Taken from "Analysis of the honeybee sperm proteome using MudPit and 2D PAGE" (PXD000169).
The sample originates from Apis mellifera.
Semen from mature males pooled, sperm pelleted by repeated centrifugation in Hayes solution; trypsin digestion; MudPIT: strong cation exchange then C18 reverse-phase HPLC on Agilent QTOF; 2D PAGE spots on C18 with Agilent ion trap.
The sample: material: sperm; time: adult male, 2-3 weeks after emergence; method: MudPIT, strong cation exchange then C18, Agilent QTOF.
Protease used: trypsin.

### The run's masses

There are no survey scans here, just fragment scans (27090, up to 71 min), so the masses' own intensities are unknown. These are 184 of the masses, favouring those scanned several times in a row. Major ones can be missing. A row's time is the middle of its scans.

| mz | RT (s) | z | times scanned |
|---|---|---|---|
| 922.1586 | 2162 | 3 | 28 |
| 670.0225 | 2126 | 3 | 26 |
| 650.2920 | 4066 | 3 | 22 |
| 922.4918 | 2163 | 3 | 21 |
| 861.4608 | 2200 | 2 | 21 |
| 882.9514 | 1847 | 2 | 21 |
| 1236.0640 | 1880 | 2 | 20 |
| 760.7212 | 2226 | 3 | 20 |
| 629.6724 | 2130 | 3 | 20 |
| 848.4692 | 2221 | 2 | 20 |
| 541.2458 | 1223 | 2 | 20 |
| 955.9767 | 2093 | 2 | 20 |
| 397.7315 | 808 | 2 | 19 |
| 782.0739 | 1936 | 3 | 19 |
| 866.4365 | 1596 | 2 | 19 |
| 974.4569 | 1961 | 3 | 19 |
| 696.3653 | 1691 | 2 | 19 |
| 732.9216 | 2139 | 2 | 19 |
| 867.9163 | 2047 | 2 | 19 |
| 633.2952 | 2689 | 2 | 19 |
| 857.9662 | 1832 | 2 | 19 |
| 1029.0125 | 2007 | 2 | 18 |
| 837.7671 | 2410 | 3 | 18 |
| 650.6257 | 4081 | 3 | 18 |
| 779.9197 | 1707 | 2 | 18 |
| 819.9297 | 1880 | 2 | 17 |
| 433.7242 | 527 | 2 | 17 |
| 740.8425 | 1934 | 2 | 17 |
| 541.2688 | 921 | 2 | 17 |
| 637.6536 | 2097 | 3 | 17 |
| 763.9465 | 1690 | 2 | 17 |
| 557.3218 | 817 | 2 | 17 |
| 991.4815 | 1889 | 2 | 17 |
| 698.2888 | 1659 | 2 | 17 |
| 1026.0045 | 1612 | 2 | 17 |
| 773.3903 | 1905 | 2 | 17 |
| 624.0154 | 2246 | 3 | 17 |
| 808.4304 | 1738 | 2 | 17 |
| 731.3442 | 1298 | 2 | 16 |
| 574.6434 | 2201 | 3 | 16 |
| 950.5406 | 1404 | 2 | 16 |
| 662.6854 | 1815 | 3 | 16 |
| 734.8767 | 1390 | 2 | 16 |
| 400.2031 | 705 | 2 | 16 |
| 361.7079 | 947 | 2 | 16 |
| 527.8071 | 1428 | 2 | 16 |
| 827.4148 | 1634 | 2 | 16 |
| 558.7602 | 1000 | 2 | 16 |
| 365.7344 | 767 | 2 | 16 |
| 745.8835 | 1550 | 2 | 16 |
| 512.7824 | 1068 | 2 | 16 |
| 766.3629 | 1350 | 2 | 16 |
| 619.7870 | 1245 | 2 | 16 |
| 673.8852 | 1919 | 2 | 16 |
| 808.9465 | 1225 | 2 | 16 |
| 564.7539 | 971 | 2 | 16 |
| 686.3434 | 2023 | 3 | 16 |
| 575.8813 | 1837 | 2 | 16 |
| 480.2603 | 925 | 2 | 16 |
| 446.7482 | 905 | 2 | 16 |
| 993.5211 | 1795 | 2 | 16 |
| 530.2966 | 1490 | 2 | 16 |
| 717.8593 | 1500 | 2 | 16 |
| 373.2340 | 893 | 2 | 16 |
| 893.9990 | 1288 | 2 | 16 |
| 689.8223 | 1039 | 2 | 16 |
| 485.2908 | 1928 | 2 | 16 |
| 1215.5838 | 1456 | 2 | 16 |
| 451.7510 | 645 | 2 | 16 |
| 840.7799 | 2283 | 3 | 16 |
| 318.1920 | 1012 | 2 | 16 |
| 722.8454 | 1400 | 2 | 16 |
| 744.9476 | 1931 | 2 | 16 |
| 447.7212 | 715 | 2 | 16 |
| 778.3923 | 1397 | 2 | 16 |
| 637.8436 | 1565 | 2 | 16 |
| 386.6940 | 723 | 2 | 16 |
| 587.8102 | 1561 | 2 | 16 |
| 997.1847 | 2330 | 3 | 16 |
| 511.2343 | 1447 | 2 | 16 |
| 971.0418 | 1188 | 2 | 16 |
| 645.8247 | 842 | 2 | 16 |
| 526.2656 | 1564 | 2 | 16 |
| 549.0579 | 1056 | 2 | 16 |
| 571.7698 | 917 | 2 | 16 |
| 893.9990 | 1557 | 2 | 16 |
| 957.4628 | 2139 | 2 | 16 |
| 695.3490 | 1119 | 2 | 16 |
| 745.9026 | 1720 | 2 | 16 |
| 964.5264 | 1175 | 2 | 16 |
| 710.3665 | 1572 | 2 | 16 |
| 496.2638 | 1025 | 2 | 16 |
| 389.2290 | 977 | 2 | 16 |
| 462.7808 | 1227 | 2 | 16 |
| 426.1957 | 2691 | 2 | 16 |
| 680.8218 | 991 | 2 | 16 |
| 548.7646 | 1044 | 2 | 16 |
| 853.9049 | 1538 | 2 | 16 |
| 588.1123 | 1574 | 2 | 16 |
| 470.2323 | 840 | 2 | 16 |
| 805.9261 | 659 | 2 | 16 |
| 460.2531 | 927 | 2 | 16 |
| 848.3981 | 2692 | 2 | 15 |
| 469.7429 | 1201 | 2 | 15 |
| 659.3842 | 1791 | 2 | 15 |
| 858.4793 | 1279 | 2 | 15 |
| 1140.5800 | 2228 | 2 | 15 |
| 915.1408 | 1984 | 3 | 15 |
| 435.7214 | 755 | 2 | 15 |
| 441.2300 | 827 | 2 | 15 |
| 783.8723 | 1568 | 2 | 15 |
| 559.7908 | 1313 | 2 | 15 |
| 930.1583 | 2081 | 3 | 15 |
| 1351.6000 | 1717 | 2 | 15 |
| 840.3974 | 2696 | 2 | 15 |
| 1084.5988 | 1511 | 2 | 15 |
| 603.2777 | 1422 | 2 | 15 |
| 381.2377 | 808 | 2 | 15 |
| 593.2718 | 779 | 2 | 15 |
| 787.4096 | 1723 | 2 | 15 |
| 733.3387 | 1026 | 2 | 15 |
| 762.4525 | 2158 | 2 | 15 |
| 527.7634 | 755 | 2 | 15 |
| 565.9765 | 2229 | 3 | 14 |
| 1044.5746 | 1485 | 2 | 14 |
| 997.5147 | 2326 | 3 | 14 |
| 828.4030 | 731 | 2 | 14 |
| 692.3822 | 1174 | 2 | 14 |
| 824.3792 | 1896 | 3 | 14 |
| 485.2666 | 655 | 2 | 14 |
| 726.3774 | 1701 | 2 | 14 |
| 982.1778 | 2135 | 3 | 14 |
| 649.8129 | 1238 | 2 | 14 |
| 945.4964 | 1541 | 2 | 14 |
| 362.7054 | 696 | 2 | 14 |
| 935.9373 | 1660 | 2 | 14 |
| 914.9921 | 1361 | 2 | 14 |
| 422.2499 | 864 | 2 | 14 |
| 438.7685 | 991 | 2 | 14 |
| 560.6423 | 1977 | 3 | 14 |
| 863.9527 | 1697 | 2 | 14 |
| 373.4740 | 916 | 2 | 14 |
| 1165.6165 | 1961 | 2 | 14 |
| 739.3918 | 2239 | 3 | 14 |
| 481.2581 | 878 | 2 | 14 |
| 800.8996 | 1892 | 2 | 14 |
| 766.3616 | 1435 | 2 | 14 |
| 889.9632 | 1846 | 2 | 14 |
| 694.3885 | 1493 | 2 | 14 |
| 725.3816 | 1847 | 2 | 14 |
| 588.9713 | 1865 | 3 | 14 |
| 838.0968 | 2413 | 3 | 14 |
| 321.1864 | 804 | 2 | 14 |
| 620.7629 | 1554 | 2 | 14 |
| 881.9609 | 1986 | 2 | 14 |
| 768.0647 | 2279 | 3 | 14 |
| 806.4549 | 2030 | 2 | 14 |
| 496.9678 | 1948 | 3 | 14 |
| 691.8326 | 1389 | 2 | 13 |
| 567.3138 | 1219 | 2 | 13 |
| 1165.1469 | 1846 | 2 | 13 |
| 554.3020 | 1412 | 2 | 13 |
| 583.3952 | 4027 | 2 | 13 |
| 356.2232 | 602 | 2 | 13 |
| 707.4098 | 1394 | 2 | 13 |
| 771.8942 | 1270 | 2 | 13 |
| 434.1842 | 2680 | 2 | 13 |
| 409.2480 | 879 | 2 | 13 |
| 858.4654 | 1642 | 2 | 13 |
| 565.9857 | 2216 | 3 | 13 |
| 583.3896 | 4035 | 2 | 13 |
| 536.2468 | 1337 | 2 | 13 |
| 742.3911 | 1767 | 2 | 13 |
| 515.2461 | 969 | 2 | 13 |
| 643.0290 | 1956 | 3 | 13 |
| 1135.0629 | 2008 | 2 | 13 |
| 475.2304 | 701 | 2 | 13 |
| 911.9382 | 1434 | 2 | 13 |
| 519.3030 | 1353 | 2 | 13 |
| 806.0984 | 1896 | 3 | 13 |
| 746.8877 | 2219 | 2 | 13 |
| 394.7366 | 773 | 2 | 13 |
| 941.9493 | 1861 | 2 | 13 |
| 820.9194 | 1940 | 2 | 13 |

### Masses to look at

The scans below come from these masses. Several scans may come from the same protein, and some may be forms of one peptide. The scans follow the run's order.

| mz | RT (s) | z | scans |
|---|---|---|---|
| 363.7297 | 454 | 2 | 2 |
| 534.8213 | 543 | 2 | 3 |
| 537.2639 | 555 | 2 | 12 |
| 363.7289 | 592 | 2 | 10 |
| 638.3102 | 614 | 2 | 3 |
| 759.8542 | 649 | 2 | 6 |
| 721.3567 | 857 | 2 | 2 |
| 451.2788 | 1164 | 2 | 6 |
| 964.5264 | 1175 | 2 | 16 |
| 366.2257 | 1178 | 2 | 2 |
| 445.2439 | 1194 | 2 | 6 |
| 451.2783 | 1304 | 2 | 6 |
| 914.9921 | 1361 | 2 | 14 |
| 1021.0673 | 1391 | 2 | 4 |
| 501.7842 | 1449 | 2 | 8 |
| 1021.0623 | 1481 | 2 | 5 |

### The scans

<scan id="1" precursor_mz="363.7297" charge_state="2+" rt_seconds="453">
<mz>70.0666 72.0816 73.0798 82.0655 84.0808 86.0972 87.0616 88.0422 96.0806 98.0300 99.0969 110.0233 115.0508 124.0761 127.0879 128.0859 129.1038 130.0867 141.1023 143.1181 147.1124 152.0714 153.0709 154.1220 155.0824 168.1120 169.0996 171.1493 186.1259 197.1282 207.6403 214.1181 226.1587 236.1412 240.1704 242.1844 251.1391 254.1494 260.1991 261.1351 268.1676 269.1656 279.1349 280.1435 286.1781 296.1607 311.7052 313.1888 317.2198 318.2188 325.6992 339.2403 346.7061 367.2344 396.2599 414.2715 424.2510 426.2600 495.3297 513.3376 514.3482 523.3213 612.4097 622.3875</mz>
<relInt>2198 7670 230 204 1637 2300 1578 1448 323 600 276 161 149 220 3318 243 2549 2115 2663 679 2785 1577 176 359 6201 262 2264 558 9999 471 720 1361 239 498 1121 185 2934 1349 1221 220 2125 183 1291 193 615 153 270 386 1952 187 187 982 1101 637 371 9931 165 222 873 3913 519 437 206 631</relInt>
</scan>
Assignments:
186.13: a_2
414.27: y_4
72.08: immonium V
155.08: int. PG
513.34: y_5
127.09: int. PG-CO
147.11: y_1
129.10: y_1-H2O
86.10: immonium L/I
70.07: immonium P
268.17: int. PGI
130.09: y_1-NH3
317.22: y_3
84.08: immonium K-NH3
214.12: b_2
254.15: int. VPG
260.20: y_2
207.64: y_4++
367.23: int. VPGI
514.35: y_5 M+1
197.13: int. VP
313.19: b_3
396.26: y_4-H2O
612.41: y_6
318.22: y_3 M+1
242.18: y_2-H2O
296.16: b_3-NH3
Ranking:
#1 NVVPGIK (99%)
Source protein: Fructose-bisphosphate aldolase (LOC725455, A0A7M7MTN4)

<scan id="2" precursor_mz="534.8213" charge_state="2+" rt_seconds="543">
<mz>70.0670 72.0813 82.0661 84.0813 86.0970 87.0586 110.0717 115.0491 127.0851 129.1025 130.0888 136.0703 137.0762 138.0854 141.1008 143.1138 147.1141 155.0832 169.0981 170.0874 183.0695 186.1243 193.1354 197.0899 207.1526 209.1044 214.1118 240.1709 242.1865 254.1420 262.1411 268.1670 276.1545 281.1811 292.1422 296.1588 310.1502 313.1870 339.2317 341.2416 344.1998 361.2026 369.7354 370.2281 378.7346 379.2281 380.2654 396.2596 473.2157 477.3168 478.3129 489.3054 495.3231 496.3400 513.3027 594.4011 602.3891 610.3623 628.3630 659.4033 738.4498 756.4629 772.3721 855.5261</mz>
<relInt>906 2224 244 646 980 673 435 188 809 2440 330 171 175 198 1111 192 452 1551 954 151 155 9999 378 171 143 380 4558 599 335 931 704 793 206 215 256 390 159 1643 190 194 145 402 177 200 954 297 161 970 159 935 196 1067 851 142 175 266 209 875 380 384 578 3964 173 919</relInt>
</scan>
Against scan 1, the neutral mass is about 342.18 Da heavier. Recurring here: that scan's b_2, b_3 and y_1. Shifted by that mass, divided by the ion's charge: that scan's y_2 to 602.39 (y_5 here), y_3 to 659.40 (y_6 here), y_4 to 756.46 (y_7 here), y_4++ to 378.73 (y_7++ here), y_5 to 855.53 (y_8 here).
Assignments:
186.12: a_2
214.11: b_2
756.46: y_7
129.10: y_1-H2O
72.08: immonium V
313.19: b_3
155.08: int. PG
489.31: y_4
86.10: immonium L/I
396.26: int. PGIK
378.73: y_7++
855.53: y_8
70.07: immonium P
610.36: int. PGIKVD
495.32: int. PGIKV
127.09: int. PG-CO
268.17: int. PGI
262.14: y_2
87.06: a_1
84.08: immonium K-NH3
738.45: y_7-H2O
147.11: y_1
361.20: y_3
296.16: b_3-NH3
659.40: y_6
242.19: int. IK
130.09: y_1-NH3
602.39: y_5
370.23: y_7-NH3++
369.74: y_7-H2O++
197.09: b_2-NH3
Ranking:
#1 NVVPGIKVDK (99%)
Source protein: Fructose-bisphosphate aldolase (LOC725455, A0A7M7MTN4)

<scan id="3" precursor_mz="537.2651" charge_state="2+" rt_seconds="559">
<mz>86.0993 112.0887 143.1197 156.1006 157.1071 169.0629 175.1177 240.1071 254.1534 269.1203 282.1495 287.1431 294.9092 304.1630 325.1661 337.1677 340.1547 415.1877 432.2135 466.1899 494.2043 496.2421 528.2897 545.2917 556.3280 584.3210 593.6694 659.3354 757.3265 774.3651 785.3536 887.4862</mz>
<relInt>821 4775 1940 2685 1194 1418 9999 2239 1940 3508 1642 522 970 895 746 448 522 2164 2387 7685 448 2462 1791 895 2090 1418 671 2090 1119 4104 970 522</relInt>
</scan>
Assignments:
175.12: y_1
112.09: immonium R-NH3
774.37: y_6
432.21: y_3
415.19: b_4
659.34: y_5
528.29: y_4-NH3
282.15: b_3-H2O
169.06: b_2-H2O
157.11: y_1-H2O
757.33: y_6-NH3
304.16: y_2
545.29: y_4
86.10: immonium L/I
287.14: y_2-NH3
887.49: y_7
Ranking:
#1 EGLDNLQER (99%)
Source protein: Fructose-bisphosphate aldolase (LOC725455, A0A7M7MTN4)

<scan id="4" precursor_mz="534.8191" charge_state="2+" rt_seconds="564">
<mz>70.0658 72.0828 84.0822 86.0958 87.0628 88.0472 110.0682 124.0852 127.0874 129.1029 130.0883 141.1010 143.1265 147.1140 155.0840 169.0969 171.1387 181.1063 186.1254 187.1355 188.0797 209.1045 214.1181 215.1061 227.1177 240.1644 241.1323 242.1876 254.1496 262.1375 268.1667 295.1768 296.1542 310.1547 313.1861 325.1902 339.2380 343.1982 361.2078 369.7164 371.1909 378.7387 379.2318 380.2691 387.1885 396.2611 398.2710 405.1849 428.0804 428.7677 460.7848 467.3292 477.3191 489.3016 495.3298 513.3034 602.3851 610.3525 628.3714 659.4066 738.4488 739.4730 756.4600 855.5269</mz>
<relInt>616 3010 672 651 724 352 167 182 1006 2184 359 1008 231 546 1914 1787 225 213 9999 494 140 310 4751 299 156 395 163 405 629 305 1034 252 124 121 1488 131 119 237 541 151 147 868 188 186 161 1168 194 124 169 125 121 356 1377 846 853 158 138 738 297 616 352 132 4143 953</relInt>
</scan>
The same precursor as scan 2 and at about the same time. Shared peaks include scan 2's y_1, y_2, y_3, y_4, y_5, y_6, y_7 and y_8.
Assignments:
186.13: a_2
214.12: b_2
756.46: y_7
129.10: y_1-H2O
155.08: int. PG
313.19: b_3
396.26: int. PGIK
268.17: int. PGI
127.09: int. PG-CO
855.53: y_8
495.33: int. PGIKV
489.30: y_4
610.35: int. PGIKVD
84.08: immonium K-NH3
86.10: immonium L/I
254.15: int. VPG
70.07: immonium P
659.41: y_6
147.11: y_1
361.21: y_3
242.19: int. IK
130.09: y_1-NH3
738.45: y_7-H2O
262.14: y_2
215.11: int. VD
295.18: b_3-H2O
343.20: y_3-H2O
398.27: int. GIKV
602.39: y_5
Ranking:
#1 NVVPGIKVDK (90%)
Source protein: Fructose-bisphosphate aldolase (LOC725455, A0A7M7MTN4)

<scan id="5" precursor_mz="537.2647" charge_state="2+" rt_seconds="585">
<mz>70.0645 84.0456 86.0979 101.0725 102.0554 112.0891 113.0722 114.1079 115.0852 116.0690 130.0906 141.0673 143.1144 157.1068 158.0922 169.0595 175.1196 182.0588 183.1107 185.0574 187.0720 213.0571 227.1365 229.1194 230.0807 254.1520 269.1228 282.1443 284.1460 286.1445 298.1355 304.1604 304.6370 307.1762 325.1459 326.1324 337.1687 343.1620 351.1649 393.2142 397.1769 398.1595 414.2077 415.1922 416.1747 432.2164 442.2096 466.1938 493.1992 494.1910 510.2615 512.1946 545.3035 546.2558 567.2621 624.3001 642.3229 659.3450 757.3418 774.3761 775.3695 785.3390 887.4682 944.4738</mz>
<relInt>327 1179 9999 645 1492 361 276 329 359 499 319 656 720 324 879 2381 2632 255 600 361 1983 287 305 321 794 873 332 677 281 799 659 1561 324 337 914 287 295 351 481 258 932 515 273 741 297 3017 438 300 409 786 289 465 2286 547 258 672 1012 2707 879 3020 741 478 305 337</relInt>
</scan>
The same precursor as scan 3 and at about the same time. Shared peaks include that scan's b_4, y_1, y_2, y_3, y_4, y_5, y_6 and y_7.
Assignments:
86.10: immonium L/I
774.38: y_6
432.22: y_3
659.35: y_5
175.12: y_1
169.06: b_2-H2O
545.30: y_4
187.07: b_2
304.16: y_2
102.06: a_1
84.05: immonium E-H2O
642.32: b_6
397.18: b_4-H2O
158.09: y_1-NH3
757.34: y_6-NH3
286.14: y_2-H2O
230.08: int. DN
415.19: b_4
775.37: y_6 M+1
282.14: b_3-H2O
624.30: b_6-H2O
101.07: immonium Q
512.19: b_5-NH3
112.09: immonium R-NH3
343.16: int. LDN
944.47: y_8
157.11: y_1-H2O
229.12: int. LD
887.47: y_7
414.21: y_3-H2O
Ranking:
#1 EGLDNLQER (99%)
Source protein: Fructose-bisphosphate aldolase (LOC725455, A0A7M7MTN4)

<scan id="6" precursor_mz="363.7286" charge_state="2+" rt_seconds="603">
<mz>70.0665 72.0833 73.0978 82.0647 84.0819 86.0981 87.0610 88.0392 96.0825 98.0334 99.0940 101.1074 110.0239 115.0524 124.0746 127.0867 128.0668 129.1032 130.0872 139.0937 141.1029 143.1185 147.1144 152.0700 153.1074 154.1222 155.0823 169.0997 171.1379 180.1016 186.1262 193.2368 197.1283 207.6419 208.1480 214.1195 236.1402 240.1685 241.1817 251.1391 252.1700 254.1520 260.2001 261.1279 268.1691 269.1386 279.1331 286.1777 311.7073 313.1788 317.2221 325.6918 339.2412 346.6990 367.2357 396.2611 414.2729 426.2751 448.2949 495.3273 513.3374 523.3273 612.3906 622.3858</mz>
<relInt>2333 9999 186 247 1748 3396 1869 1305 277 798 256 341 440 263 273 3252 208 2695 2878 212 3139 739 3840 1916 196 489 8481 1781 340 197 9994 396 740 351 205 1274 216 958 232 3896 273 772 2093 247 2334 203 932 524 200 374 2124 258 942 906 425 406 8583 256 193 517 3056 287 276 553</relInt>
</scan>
The same precursor as scan 1, but 2 min later. Shared peaks include scan 1's b_2, y_1, y_2, y_3, y_4, y_4++ and y_5.
Assignments:
72.08: immonium V
186.13: a_2
414.27: y_4
155.08: int. PG
147.11: y_1
86.10: immonium L/I
127.09: int. PG-CO
513.34: y_5
130.09: y_1-NH3
129.10: y_1-H2O
268.17: int. PGI
70.07: immonium P
317.22: y_3
260.20: y_2
84.08: immonium K-NH3
214.12: b_2
254.15: int. VPG
197.13: int. VP
367.24: int. VPGI
396.26: y_4-H2O
313.18: b_3
207.64: y_4++
101.11: immonium K
612.39: y_6
Ranking:
#1 NVVPGIK (99%)
Source protein: Fructose-bisphosphate aldolase (LOC725455, A0A7M7MTN4)

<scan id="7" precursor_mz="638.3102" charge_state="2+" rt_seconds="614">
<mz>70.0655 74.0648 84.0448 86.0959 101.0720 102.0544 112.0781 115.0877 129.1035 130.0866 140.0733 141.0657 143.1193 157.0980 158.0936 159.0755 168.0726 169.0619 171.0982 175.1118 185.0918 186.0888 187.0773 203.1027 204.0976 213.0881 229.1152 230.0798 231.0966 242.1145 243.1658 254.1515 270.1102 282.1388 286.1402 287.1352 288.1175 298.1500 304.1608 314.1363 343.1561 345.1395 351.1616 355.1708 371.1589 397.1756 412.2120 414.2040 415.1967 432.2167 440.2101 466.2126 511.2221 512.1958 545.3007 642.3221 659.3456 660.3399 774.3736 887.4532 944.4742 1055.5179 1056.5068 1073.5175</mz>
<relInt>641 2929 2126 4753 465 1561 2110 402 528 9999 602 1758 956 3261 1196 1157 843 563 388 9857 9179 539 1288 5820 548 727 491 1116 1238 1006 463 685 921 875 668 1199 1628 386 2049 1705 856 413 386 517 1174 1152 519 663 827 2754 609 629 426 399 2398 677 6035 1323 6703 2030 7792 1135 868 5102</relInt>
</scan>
Against scan 3, this peptide measures about 202.09 Da heavier. Recurring here: scan 3's y_2, y_3, y_4, y_5 and y_6.
Assignments:
185.09: b_2-H2O
944.47: y_8
774.37: y_6
659.35: y_5
203.10: b_2
1073.52: y_9
86.10: immonium L/I
432.22: y_3
545.30: y_4
84.04: immonium E-H2O
304.16: y_2
887.45: y_7
314.14: b_3-H2O
288.12: int. TEG
102.05: immonium E
660.34: y_5 M+1
231.10: int. TE
287.14: y_2-NH3
158.09: y_1-NH3
371.16: b_4-H2O
1055.52: y_9-H2O
230.08: int. DN
270.11: int. TEG-H2O
1056.51: y_9-H2O M+1
343.16: int. LDN
415.20: y_3-NH3
213.09: int. TE-H2O
642.32: y_5-NH3
286.14: int. GLD
414.20: y_3-H2O
229.12: int. LD
101.07: immonium Q
Ranking:
#1 TTEGLDNLQER (99%)
Source protein: Fructose-bisphosphate aldolase (LOC725455, A0A7M7MTN4)

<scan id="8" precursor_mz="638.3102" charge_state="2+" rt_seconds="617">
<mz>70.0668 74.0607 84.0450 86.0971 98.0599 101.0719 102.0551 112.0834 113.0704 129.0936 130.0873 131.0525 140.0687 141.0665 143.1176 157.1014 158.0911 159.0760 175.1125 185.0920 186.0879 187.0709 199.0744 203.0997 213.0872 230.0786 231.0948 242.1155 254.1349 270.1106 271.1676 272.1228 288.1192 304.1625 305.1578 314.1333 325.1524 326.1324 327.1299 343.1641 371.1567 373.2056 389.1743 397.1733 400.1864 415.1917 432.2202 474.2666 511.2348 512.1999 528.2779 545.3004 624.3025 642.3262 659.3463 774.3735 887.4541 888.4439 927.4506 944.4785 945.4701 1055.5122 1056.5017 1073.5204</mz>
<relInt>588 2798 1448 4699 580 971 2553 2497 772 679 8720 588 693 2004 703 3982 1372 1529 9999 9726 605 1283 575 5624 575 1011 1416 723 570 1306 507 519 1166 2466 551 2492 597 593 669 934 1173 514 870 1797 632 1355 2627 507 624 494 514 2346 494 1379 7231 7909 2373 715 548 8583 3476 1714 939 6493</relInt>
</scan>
The same precursor as scan 7 and at about the same time. Recurring here: that scan's y_2, y_3, y_4, y_5, y_6, y_7, y_8 and y_9.
Assignments:
185.09: b_2-H2O
944.48: y_8
774.37: y_6
659.35: y_5
1073.52: y_9
203.10: b_2
86.10: immonium L/I
945.47: y_8 M+1
74.06: a_1
432.22: y_3
102.06: immonium E
112.08: immonium R-NH3
314.13: b_3-H2O
304.16: y_2
887.45: y_7
545.30: y_4
1055.51: y_9-H2O
159.08: int. EG-CO
84.05: immonium E-H2O
231.09: int. TE
642.33: y_5-NH3
158.09: y_1-NH3
415.19: y_3-NH3
270.11: int. TEG-H2O
187.07: int. EG
371.16: b_4-H2O
288.12: int. TEG
230.08: int. DN
101.07: immonium Q
1056.50: y_9-NH3
343.16: int. LDN
389.17: b_4
888.44: y_7 M+1
400.19: int. GLDN
213.09: int. TE-H2O
927.45: y_8-NH3
528.28: y_4-NH3
Ranking:
#1 TTEGLDNLQER (99%)
Source protein: Fructose-bisphosphate aldolase (LOC725455, A0A7M7MTN4)

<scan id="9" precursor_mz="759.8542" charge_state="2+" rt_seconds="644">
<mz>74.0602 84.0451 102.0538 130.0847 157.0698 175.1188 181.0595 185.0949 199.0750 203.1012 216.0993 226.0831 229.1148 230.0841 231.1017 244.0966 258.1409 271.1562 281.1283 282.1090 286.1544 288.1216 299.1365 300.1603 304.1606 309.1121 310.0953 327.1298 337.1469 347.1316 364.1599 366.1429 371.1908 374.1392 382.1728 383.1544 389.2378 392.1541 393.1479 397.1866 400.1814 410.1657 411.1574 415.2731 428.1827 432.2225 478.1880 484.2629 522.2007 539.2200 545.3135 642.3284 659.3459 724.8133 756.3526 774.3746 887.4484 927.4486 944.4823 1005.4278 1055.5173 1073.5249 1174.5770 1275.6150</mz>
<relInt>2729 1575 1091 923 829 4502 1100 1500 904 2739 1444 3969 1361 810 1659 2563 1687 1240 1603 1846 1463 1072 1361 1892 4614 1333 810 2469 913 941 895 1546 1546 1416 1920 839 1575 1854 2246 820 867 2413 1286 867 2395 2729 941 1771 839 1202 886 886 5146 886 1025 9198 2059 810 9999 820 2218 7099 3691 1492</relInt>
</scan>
Compared with scan 7, this peptide measures about 243.09 Da heavier. Recurring here: scan 7's y_2, y_3, y_4, y_5, y_6, y_7, y_8 and y_9.
Assignments:
944.48: y_8
774.37: y_6
1073.52: y_9
659.35: y_5
304.16: y_2
175.12: y_1
226.08: b_2-H2O
1174.58: y_10
203.10: int. TT
74.06: immonium T
432.22: y_3
244.10: b_2
327.13: b_3-H2O
428.18: b_4-H2O
1055.52: y_9-H2O
887.45: y_7
300.16: int. EGL
231.10: int. TE
84.05: immonium E-H2O
371.19: int. LQE
185.09: int. TT-H2O
1275.62: y_11
286.15: y_2-H2O
216.10: a_2
229.11: int. LD
102.05: a_1
288.12: int. TEG
756.35: y_6-H2O
545.31: y_4
642.33: y_5-NH3
400.18: int. GLDN
927.45: y_8-NH3
Ranking:
#1 ENTTEGLDNLQER (99%)
Source protein: Fructose-bisphosphate aldolase (LOC725455, A0A7M7MTN4)

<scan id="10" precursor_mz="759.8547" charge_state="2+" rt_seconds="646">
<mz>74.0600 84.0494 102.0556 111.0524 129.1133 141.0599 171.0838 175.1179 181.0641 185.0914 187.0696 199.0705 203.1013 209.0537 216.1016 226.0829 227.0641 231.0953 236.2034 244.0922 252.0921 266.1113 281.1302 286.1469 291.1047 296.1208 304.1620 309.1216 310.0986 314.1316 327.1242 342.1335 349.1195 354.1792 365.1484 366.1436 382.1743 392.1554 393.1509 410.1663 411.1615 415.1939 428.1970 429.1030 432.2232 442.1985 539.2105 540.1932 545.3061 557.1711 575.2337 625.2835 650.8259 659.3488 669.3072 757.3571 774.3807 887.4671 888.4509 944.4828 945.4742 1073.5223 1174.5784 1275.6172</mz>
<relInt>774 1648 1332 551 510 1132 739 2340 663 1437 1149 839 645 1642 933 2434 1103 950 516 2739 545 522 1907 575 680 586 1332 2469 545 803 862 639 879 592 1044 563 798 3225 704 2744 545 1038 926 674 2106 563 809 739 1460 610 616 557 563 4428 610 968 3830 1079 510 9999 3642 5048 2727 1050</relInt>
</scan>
The same precursor as scan 9 and at about the same time. The peaks in common include that scan's y_4, y_5, y_6, y_7, y_8, y_9, y_10 and y_11.
Assignments:
944.48: y_8
1073.52: y_9
659.35: y_5
774.38: y_6
945.47: y_8 M+1
244.09: b_2
1174.58: y_10
226.08: b_2-H2O
175.12: y_1
432.22: y_3
545.31: y_4
185.09: int. TT-H2O
102.06: a_1
304.16: y_2
187.07: int. EG
227.06: b_2-NH3
887.47: y_7
1275.62: y_11
415.19: y_3-NH3
757.36: y_6-NH3
231.10: int. TE
216.10: a_2
327.12: b_3-H2O
74.06: immonium T
203.10: int. TT
575.23: b_5
286.15: y_2-H2O
129.11: immonium R
Ranking:
#1 ENTTEGLDNLQER (99%)
Source protein: Fructose-bisphosphate aldolase (LOC725455, A0A7M7MTN4)

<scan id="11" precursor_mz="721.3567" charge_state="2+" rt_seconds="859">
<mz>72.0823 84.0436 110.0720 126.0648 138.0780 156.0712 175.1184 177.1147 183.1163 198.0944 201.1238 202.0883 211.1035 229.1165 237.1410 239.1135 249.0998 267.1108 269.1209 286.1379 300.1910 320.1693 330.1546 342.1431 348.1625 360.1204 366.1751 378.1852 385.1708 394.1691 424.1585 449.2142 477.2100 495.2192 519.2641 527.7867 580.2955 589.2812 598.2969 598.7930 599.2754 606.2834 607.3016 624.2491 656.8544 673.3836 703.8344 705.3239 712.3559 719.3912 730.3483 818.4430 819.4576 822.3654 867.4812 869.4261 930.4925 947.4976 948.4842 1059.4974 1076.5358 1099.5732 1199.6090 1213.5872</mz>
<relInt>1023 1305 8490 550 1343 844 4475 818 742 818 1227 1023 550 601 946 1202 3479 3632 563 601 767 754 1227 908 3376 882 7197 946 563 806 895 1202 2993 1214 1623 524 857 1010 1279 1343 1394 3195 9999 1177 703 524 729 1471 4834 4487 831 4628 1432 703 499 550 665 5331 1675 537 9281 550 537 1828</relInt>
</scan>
Assignments:
607.30: y_10++
1076.54: y_9
110.07: immonium H
366.18: b_3
947.50: y_8
712.36: p-H2O++
818.44: y_7
719.39: y_6
175.12: y_1
267.11: int. HE
249.10: int. HE-H2O
348.16: b_3-H2O
606.28: y_5
477.21: b_4-H2O
1213.59: y_10
519.26: y_4
705.32: b_6-H2O
819.46: y_7 M+1
598.79: y_10-NH3++
84.04: immonium E-H2O
598.30: y_10-H2O++
201.12: a_2
495.22: b_4
239.11: int. HE-CO
624.25: b_5
72.08: immonium V
589.28: y_5-NH3
300.19: int. VLS
656.85: y_11++
930.49: y_8-NH3
229.12: b_2
211.10: b_2-H2O
1059.50: y_9-NH3
Ranking:
#1 EVHEEVLSNVMR (99%)
Source protein: Fructose-bisphosphate aldolase (LOC725455, A0A7M7MTN4)

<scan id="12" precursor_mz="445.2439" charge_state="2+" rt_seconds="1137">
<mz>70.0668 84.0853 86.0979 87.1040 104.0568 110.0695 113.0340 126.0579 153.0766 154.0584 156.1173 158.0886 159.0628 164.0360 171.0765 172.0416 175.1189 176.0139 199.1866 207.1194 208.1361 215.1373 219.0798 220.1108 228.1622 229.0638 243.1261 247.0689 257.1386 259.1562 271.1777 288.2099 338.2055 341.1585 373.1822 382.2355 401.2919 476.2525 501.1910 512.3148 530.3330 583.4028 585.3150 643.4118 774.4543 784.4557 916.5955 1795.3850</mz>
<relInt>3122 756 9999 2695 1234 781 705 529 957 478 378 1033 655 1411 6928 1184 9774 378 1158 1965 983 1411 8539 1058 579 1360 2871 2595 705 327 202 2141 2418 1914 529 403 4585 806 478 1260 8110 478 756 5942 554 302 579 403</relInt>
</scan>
Assignments:
86.10: immonium L/I
175.12: y_1
219.08: a_2
530.33: y_4
643.41: y_5
401.29: y_3
247.07: b_2
288.21: y_2
229.06: b_2-H2O
512.31: y_4-H2O
158.09: y_1-NH3
774.45: y_6
271.18: y_2-NH3
Ranking:
#1 DMIELLR (99%)
Source protein: Fructose-bisphosphate aldolase (LOC725455, A0A7M7MTN4)

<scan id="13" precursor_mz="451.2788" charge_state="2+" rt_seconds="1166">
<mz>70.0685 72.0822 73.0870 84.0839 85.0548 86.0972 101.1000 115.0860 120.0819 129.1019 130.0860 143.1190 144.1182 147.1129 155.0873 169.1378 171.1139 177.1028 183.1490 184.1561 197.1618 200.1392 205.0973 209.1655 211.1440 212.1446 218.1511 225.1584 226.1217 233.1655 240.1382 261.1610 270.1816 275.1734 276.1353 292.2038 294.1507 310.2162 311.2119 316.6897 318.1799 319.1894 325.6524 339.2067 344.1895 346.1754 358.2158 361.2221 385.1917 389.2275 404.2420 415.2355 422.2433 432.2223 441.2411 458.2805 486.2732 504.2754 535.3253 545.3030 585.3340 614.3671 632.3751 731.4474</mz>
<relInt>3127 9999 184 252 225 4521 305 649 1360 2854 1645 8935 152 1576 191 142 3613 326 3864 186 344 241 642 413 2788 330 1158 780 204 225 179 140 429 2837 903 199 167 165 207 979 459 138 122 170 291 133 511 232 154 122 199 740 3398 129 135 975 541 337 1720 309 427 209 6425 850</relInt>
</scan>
Assignments:
72.08: immonium V
143.12: a_2
632.38: y_6
86.10: immonium L/I
183.15: int. PL-CO
171.11: b_2
422.24: y_4
129.10: y_1-H2O
275.17: y_3
211.14: int. PL
535.33: y_5
130.09: y_1-NH3
147.11: y_1
120.08: immonium F
218.15: y_2
316.69: y_6++
276.14: int. FGA
731.45: y_7
415.24: int. PLFG
205.10: int. FG
486.27: int. PLFGA
358.22: int. PLF
318.18: int. LFG
270.18: b_3
212.14: int. PL M+1
177.10: int. FG-CO
84.08: immonium K-NH3
200.14: y_2-H2O
233.17: int. LF-CO
184.16: int. PL-CO M+1
73.09: immonium V M+1
310.22: int. LVP
261.16: int. LF
Ranking:
#1 GLVPLFGAK (99%)
Source protein: Fructose-bisphosphate aldolase (LOC725455, A0A7M7MTN4)

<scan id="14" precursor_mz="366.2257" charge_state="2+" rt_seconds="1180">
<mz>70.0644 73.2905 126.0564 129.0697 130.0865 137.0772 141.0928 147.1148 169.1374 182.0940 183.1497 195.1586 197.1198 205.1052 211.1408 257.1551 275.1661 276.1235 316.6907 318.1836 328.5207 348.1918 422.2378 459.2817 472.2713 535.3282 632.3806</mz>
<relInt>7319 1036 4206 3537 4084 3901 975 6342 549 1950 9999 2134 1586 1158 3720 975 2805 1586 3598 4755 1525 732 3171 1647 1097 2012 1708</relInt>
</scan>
Relative to scan 13, this peptide measures about 170.11 Da lighter. Recurring here: that scan's y_1, y_3, y_4, y_5, y_6 and y_6++.
Assignments:
183.15: int. PL-CO
70.06: immonium P
147.11: y_1
318.18: int. LFG
130.09: y_1-NH3
211.14: int. PL
316.69: y_6++
422.24: y_4
275.17: y_3
535.33: y_5
632.38: y_6
169.14: a_2
Ranking:
#1 VPLFGAK (99%)
Source protein: Fructose-bisphosphate aldolase (LOC725455, A0A7M7MTN4)

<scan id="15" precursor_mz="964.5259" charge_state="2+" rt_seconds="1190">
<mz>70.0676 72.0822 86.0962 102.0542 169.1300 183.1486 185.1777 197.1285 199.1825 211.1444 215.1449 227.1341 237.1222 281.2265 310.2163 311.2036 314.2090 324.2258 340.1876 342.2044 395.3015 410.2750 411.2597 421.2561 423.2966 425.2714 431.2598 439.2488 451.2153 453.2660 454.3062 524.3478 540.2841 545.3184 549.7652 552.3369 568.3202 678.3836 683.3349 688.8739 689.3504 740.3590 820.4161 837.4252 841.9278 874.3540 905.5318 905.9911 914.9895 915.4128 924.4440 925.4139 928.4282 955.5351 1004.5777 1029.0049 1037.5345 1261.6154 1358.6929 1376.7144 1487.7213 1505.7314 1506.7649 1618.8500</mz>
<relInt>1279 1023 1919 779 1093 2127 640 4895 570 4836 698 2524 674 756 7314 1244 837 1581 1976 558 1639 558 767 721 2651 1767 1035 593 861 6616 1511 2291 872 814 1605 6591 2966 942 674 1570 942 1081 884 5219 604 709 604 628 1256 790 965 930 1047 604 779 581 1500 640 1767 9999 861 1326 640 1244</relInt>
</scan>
Assignments:
1376.71: y_13
310.22: b_3
453.27: int. PIIE
552.34: b_5
837.43: y_8
197.13: b_2
211.14: int. PI
568.32: y_5
423.30: b_4
524.35: a_5
183.15: int. PI-CO
340.19: int. IEP
86.10: immonium L/I
1358.69: y_13-H2O
395.30: a_4
324.23: int. PII
688.87: y_13++
1037.53: y_10
1505.73: y_14
70.07: immonium P
914.99: y_17++
1618.85: y_15
169.13: a_2
740.36: y_7
431.26: y_4
72.08: immonium V
924.44: y_9
820.42: y_8-NH3
1487.72: y_14-H2O
314.21: int. ILS
102.05: immonium E
1004.58: b_9
411.26: int. ILSP
683.33: y_6
1261.62: y_12-H2O
905.99: y_17-H2O++
955.54: p-H2O++
Ranking:
#1 VPIIEPEILSPGDHGINK (99%)
Source protein: Fructose-bisphosphate aldolase (LOC725455, A0A7M7MTN4)

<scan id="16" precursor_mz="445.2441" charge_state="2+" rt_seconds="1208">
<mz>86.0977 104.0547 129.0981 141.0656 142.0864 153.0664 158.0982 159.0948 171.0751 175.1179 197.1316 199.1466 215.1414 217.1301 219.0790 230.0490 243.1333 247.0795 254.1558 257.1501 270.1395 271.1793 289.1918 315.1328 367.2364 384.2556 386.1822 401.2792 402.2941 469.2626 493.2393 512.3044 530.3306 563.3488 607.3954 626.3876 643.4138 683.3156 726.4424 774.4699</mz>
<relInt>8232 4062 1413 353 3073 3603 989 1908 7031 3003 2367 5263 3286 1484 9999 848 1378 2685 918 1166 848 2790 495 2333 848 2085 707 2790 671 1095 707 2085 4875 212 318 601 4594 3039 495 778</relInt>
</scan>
The same precursor as scan 12. Recurring here: scan 12's y_1, y_4, y_5 and y_6.
Assignments:
219.08: a_2
86.10: immonium L/I
530.33: y_4
643.41: y_5
104.05: immonium M
215.14: int. IE-CO
175.12: y_1
271.18: y_2-NH3
401.28: y_3
247.08: b_2
384.26: y_3-NH3
512.30: y_4-H2O
243.13: int. IE
257.15: y_4-NH3++
158.10: y_1-NH3
774.47: y_6
626.39: y_5-NH3
Ranking:
#1 DMIELLR (99%)
Source protein: Fructose-bisphosphate aldolase (LOC725455, A0A7M7MTN4)

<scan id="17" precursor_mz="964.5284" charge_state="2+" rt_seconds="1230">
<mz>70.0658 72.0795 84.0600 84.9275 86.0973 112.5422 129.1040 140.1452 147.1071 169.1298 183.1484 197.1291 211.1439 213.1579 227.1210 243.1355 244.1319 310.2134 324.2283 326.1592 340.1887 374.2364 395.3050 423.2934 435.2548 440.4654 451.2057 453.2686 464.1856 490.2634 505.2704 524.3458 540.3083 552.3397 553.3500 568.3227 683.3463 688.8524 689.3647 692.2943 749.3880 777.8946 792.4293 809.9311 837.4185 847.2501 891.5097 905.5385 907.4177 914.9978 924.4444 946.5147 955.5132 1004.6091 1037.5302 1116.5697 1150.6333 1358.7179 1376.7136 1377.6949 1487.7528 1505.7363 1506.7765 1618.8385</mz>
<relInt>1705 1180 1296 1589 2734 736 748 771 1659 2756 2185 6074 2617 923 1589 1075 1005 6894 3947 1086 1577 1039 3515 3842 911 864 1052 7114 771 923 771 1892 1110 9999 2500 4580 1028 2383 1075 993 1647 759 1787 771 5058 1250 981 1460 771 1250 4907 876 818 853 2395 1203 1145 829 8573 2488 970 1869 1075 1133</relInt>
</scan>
Same precursor as scan 15. Recurring here: that scan's y_6, y_8, y_9, y_10, y_13, y_14, y_15 and y_17++.
Assignments:
552.34: b_5
1376.71: y_13
453.27: int. PIIE
310.21: b_3
197.13: b_2
837.42: y_8
924.44: y_9
568.32: y_5
324.23: int. PII
423.29: b_4
395.31: a_4
169.13: a_2
86.10: immonium L/I
211.14: int. PI
553.35: b_5 M+1
1377.69: y_13 M+1
1037.53: y_10
688.85: y_13++
183.15: int. PI-CO
524.35: a_5
1505.74: y_14
70.07: immonium P
147.11: y_1
749.39: b_14++
340.19: int. IEP
915.00: y_17++
72.08: immonium V
1150.63: y_11
1618.84: y_15
540.31: int. PEILS
243.14: int. IE
689.36: y_13++ M+1
374.24: y_3
683.35: y_6
244.13: y_2-NH3
891.51: b_8
1487.75: y_14-H2O
1004.61: b_9
1358.72: y_13-H2O
955.51: p-H2O++
464.19: int. PGDHG
809.93: y_15++
907.42: y_9-NH3
777.89: b_15++
129.10: y_1-H2O
Ranking:
#1 VPIIEPEILSPGDHGINK (99%)
Source protein: Fructose-bisphosphate aldolase (LOC725455, A0A7M7MTN4)

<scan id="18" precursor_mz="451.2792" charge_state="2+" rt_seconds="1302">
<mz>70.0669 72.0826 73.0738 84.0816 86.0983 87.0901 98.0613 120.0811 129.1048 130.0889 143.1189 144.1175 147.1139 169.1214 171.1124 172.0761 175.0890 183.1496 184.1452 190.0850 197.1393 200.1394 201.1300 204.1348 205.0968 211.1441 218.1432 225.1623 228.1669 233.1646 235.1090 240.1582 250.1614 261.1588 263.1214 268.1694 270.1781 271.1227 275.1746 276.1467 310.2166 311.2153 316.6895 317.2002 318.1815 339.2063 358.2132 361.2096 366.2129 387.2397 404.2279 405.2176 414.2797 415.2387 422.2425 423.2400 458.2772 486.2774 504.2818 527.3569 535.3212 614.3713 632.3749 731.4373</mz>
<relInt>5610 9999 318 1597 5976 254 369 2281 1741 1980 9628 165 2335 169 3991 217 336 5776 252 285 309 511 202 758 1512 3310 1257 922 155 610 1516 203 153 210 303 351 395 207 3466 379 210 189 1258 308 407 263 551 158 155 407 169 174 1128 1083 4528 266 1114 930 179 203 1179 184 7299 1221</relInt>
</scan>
Same precursor as scan 13, but 2 min later. Shared peaks include scan 13's b_3, y_1, y_3, y_4, y_5, y_6, y_6++ and y_7.
Assignments:
72.08: immonium V
143.12: a_2
632.37: y_6
86.10: immonium L/I
183.15: int. PL-CO
70.07: immonium P
422.24: y_4
171.11: b_2
275.17: y_3
211.14: int. PL
147.11: y_1
120.08: immonium F
130.09: y_1-NH3
129.10: y_1-H2O
84.08: immonium K-NH3
205.10: int. FG
316.69: y_6++
218.14: y_2
731.44: y_7
535.32: y_5
415.24: int. PLFG
233.16: int. LF-CO
358.21: int. PLF
200.14: y_2-H2O
318.18: int. LFG
270.18: b_3
268.17: y_5++
423.24: y_4 M+1
261.16: int. LF
310.22: int. LVP
201.13: y_2-NH3
405.22: y_4-NH3
404.23: y_4-H2O
366.21: y_7++
Ranking:
#1 GLVPLFGAK (99%)
Source protein: Fructose-bisphosphate aldolase (LOC725455, A0A7M7MTN4)

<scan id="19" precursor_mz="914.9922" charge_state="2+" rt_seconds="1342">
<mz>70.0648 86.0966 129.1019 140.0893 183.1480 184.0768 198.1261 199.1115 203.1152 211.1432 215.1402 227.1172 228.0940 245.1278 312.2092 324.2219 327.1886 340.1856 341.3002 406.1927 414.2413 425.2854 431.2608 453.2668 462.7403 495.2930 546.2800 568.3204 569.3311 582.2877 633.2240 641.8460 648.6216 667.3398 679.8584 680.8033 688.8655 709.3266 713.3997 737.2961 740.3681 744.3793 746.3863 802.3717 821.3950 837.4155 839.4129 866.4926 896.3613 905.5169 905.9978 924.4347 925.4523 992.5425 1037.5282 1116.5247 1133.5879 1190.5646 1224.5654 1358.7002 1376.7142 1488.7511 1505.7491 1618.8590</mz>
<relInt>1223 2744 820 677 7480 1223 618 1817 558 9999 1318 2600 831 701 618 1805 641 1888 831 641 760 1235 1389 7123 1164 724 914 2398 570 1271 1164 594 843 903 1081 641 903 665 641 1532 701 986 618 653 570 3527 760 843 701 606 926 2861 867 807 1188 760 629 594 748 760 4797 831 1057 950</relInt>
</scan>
Compared with scan 15, this peptide measures about 99.07 Da lighter. The peaks in common include scan 15's y_7, y_8, y_9, y_10, y_13, y_13++, y_14 and y_15. Moved by the same mass: scan 15's b_3 to 211.14 (b_2 here), b_4 to 324.22 (b_3 here), b_5 to 453.27 (b_4 here), b_9 to 905.52 (b_8 here).
Assignments:
211.14: b_2
183.15: a_2
453.27: b_4
1376.71: y_13
837.42: y_8
924.43: y_9
86.10: immonium L/I
568.32: y_5
340.19: int. IEP
324.22: b_3
431.26: y_4
70.06: immonium P
1037.53: y_10
462.74: y_9++
679.86: y_13-H2O++
1505.75: y_14
744.38: y_14-H2O++
1618.86: y_15
906.00: p-H2O++
688.87: y_13++
925.45: y_9 M+1
1488.75: y_14-NH3
129.10: y_1-H2O
992.54: b_9
414.24: y_4-NH3
1358.70: y_13-H2O
740.37: y_7
1133.59: y_11-NH3
905.52: b_8
569.33: y_5 M+1
Ranking:
#1 PIIEPEILSPGDHGINK (99%)
Source protein: Fructose-bisphosphate aldolase (LOC725455, A0A7M7MTN4)

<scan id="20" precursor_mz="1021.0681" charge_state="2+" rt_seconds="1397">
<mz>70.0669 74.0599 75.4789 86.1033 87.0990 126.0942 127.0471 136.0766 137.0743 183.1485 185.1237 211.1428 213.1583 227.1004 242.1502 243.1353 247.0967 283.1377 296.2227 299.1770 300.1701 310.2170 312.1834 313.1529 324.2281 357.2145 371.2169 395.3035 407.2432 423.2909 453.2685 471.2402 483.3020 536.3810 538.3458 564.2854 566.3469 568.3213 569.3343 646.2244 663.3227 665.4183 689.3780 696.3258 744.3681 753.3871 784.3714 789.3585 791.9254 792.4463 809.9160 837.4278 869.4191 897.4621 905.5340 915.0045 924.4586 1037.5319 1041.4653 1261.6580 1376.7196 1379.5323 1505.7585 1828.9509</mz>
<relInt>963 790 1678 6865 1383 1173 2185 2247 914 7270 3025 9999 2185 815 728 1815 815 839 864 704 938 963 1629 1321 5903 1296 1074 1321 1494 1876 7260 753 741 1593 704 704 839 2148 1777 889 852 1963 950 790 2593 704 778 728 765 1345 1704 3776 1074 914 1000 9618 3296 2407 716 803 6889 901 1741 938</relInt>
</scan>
Compared with scan 17, the neutral mass is about 113.08 Da heavier. Shared peaks include scan 17's y_5, y_8, y_9, y_10, y_13, y_14, y_15++ and y_17++. Moved by the same mass: that scan's b_2 to 310.22 (b_3 here), b_3 to 423.29 (b_4 here), b_4 to 536.38 (b_5 here), b_5 to 665.42 (b_6 here).
Assignments:
915.00: y_17++
453.27: int. PIIE
1376.72: y_13
324.23: int. PII
837.43: y_8
924.46: y_9
744.37: y_14-H2O++
1037.53: y_10
213.16: b_2
568.32: y_5
665.42: b_6
423.29: b_4
1505.76: y_14
809.92: y_15++
536.38: b_5
395.30: a_4
357.21: y_3-NH3
70.07: immonium P
310.22: b_3
1828.95: y_17
1261.66: y_12-H2O
753.39: y_14++
Ranking:
#1 IVPIIEPEILSPGDHGINK (99%)
Source protein: Fructose-bisphosphate aldolase (LOC725455, A0A7M7MTN4)

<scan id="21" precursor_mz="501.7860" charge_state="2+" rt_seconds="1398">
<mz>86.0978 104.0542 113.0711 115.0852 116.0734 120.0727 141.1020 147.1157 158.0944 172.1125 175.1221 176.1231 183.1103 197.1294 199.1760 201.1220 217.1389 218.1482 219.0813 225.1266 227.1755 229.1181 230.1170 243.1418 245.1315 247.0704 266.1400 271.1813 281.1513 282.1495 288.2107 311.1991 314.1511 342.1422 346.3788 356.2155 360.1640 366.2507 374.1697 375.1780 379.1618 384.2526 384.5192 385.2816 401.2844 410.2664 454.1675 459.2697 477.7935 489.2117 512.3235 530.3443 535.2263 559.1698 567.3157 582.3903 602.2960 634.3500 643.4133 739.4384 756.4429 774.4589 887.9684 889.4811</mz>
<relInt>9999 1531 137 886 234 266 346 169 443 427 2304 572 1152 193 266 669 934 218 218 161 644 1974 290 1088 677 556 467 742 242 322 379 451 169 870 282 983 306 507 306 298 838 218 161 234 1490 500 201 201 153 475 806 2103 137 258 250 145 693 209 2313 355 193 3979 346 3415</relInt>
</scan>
Compared with scan 16, this peptide measures about 113.08 Da heavier. Recurring here: scan 16's y_1, y_3, y_5 and y_6. Moved by the same mass: that scan's b_2 to 360.16 (b_3 here).
Assignments:
86.10: immonium L/I
774.46: y_6
889.48: y_7
643.41: y_5
175.12: y_1
530.34: y_4
229.12: b_2
104.05: immonium M
401.28: y_3
356.22: int. IEL
217.14: int. MI-CO
342.14: b_3-H2O
512.32: y_4-H2O
271.18: y_2-NH3
602.30: b_5
245.13: int. MI
201.12: a_2
227.18: int. LL
176.12: y_1 M+1
489.21: int. DMIE
158.09: y_1-NH3
288.21: y_2
360.16: b_3
230.12: b_2 M+1
384.25: y_3-NH3
756.44: y_6-H2O
Ranking:
#1 IDMIELLR (99%)
Source protein: Fructose-bisphosphate aldolase (LOC725455, A0A7M7MTN4)

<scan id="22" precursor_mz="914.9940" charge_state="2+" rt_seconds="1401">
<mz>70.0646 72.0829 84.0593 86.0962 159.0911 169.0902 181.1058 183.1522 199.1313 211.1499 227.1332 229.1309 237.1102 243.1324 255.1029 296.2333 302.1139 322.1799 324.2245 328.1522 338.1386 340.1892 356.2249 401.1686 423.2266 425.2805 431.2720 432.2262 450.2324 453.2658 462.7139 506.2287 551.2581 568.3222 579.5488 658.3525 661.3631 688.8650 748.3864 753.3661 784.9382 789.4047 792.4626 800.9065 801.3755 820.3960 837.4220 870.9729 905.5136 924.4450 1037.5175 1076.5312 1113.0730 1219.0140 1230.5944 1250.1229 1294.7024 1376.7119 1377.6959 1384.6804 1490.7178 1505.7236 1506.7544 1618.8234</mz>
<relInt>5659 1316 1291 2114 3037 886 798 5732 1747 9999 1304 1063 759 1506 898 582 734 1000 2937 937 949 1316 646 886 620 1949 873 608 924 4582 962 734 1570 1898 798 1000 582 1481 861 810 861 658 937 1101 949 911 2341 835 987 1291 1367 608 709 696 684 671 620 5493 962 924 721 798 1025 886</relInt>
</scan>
The same precursor as scan 19. Shared peaks include scan 19's y_4, y_5, y_8, y_9, y_10, y_13, y_13++ and y_14.
Assignments:
211.15: b_2
183.15: a_2
70.06: immonium P
1376.71: y_13
453.27: b_4
324.22: b_3
837.42: y_8
86.10: immonium L/I
568.32: y_5
243.13: int. IE
688.87: y_13++
1037.52: y_10
340.19: int. IEP
924.45: y_9
800.91: y_15-H2O++
905.51: b_8
462.71: y_9++
1377.70: y_13 M+1
801.38: y_15-NH3++
792.46: b_7
820.40: y_8-NH3
1618.82: y_15
431.27: y_4
784.94: b_15++
753.37: y_14++
1505.72: y_14
356.22: y_3-H2O
296.23: a_3
661.36: b_6-H2O
Ranking:
#1 PIIEPEILSPGDHGINK (99%)
Source protein: Fructose-bisphosphate aldolase (LOC725455, A0A7M7MTN4)

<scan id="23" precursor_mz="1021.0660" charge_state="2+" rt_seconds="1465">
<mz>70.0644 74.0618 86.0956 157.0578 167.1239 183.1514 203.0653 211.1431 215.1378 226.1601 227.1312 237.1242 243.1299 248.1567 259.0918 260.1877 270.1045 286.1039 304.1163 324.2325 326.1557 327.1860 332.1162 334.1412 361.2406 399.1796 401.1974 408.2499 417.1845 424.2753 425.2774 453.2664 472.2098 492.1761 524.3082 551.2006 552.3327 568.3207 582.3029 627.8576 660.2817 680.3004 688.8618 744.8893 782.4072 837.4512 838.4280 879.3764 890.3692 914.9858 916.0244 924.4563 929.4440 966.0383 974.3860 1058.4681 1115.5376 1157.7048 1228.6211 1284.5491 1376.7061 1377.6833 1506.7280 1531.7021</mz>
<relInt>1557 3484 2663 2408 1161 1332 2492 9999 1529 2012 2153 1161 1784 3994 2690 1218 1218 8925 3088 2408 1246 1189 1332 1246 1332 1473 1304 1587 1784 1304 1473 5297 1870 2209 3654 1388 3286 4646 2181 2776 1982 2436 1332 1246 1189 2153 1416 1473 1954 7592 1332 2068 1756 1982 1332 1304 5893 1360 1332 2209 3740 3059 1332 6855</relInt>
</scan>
Same precursor as scan 20. Recurring here: scan 20's y_5, y_9, y_13 and y_17++.
Assignments:
914.99: y_17++
568.32: y_5
1376.71: y_13
86.10: immonium L/I
924.46: y_9
70.06: immonium P
688.86: y_13++
744.89: y_14-NH3++
Ranking:
#1 IVPIIEPEILSPGDHGINK (90%)
Source protein: Fructose-bisphosphate aldolase (LOC725455, A0A7M7MTN4)

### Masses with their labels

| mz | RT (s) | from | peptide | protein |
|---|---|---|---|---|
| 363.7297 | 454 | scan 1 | NVVPGIK | Fructose-bisphosphate aldolase (A0A7M7MTN4) |
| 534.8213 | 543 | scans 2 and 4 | NVVPGIKVDK | Fructose-bisphosphate aldolase (A0A7M7MTN4) |
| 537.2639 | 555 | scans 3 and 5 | EGLDNLQER | Fructose-bisphosphate aldolase (A0A7M7MTN4) |
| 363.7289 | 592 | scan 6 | NVVPGIK | Fructose-bisphosphate aldolase (A0A7M7MTN4) |
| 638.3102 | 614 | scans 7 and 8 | TTEGLDNLQER | Fructose-bisphosphate aldolase (A0A7M7MTN4) |
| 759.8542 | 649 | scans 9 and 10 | ENTTEGLDNLQER | Fructose-bisphosphate aldolase (A0A7M7MTN4) |
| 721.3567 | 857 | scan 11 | EVHEEVLSNVMR | Fructose-bisphosphate aldolase (A0A7M7MTN4) |
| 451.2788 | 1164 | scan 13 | GLVPLFGAK | Fructose-bisphosphate aldolase (A0A7M7MTN4) |
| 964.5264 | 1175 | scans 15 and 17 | VPIIEPEILSPGDHGINK | Fructose-bisphosphate aldolase (A0A7M7MTN4) |
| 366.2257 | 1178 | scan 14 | VPLFGAK | Fructose-bisphosphate aldolase (A0A7M7MTN4) |
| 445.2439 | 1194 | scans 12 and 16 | DMIELLR | Fructose-bisphosphate aldolase (A0A7M7MTN4) |
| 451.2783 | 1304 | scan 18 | GLVPLFGAK | Fructose-bisphosphate aldolase (A0A7M7MTN4) |
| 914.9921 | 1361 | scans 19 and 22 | PIIEPEILSPGDHGINK | Fructose-bisphosphate aldolase (A0A7M7MTN4) |
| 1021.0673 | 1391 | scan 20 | IVPIIEPEILSPGDHGINK | Fructose-bisphosphate aldolase (A0A7M7MTN4) |
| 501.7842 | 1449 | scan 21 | IDMIELLR | Fructose-bisphosphate aldolase (A0A7M7MTN4) |
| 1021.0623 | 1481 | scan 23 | IVPIIEPEILSPGDHGINK | Fructose-bisphosphate aldolase (A0A7M7MTN4) |

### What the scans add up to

- Scans 1, 2, 3, 4, 5, 6, 7, 8, 9, 10, 11, 12, 13, 14, 15, 16, 17, 18, 19, 20, 21, 22 and 23: 13 peptides of Fructose-bisphosphate aldolase (LOC725455, A0A7M7MTN4). These scans cover residues 109-116, 119-137, 139-151, 200-218 and 221-232 of its 369 residues.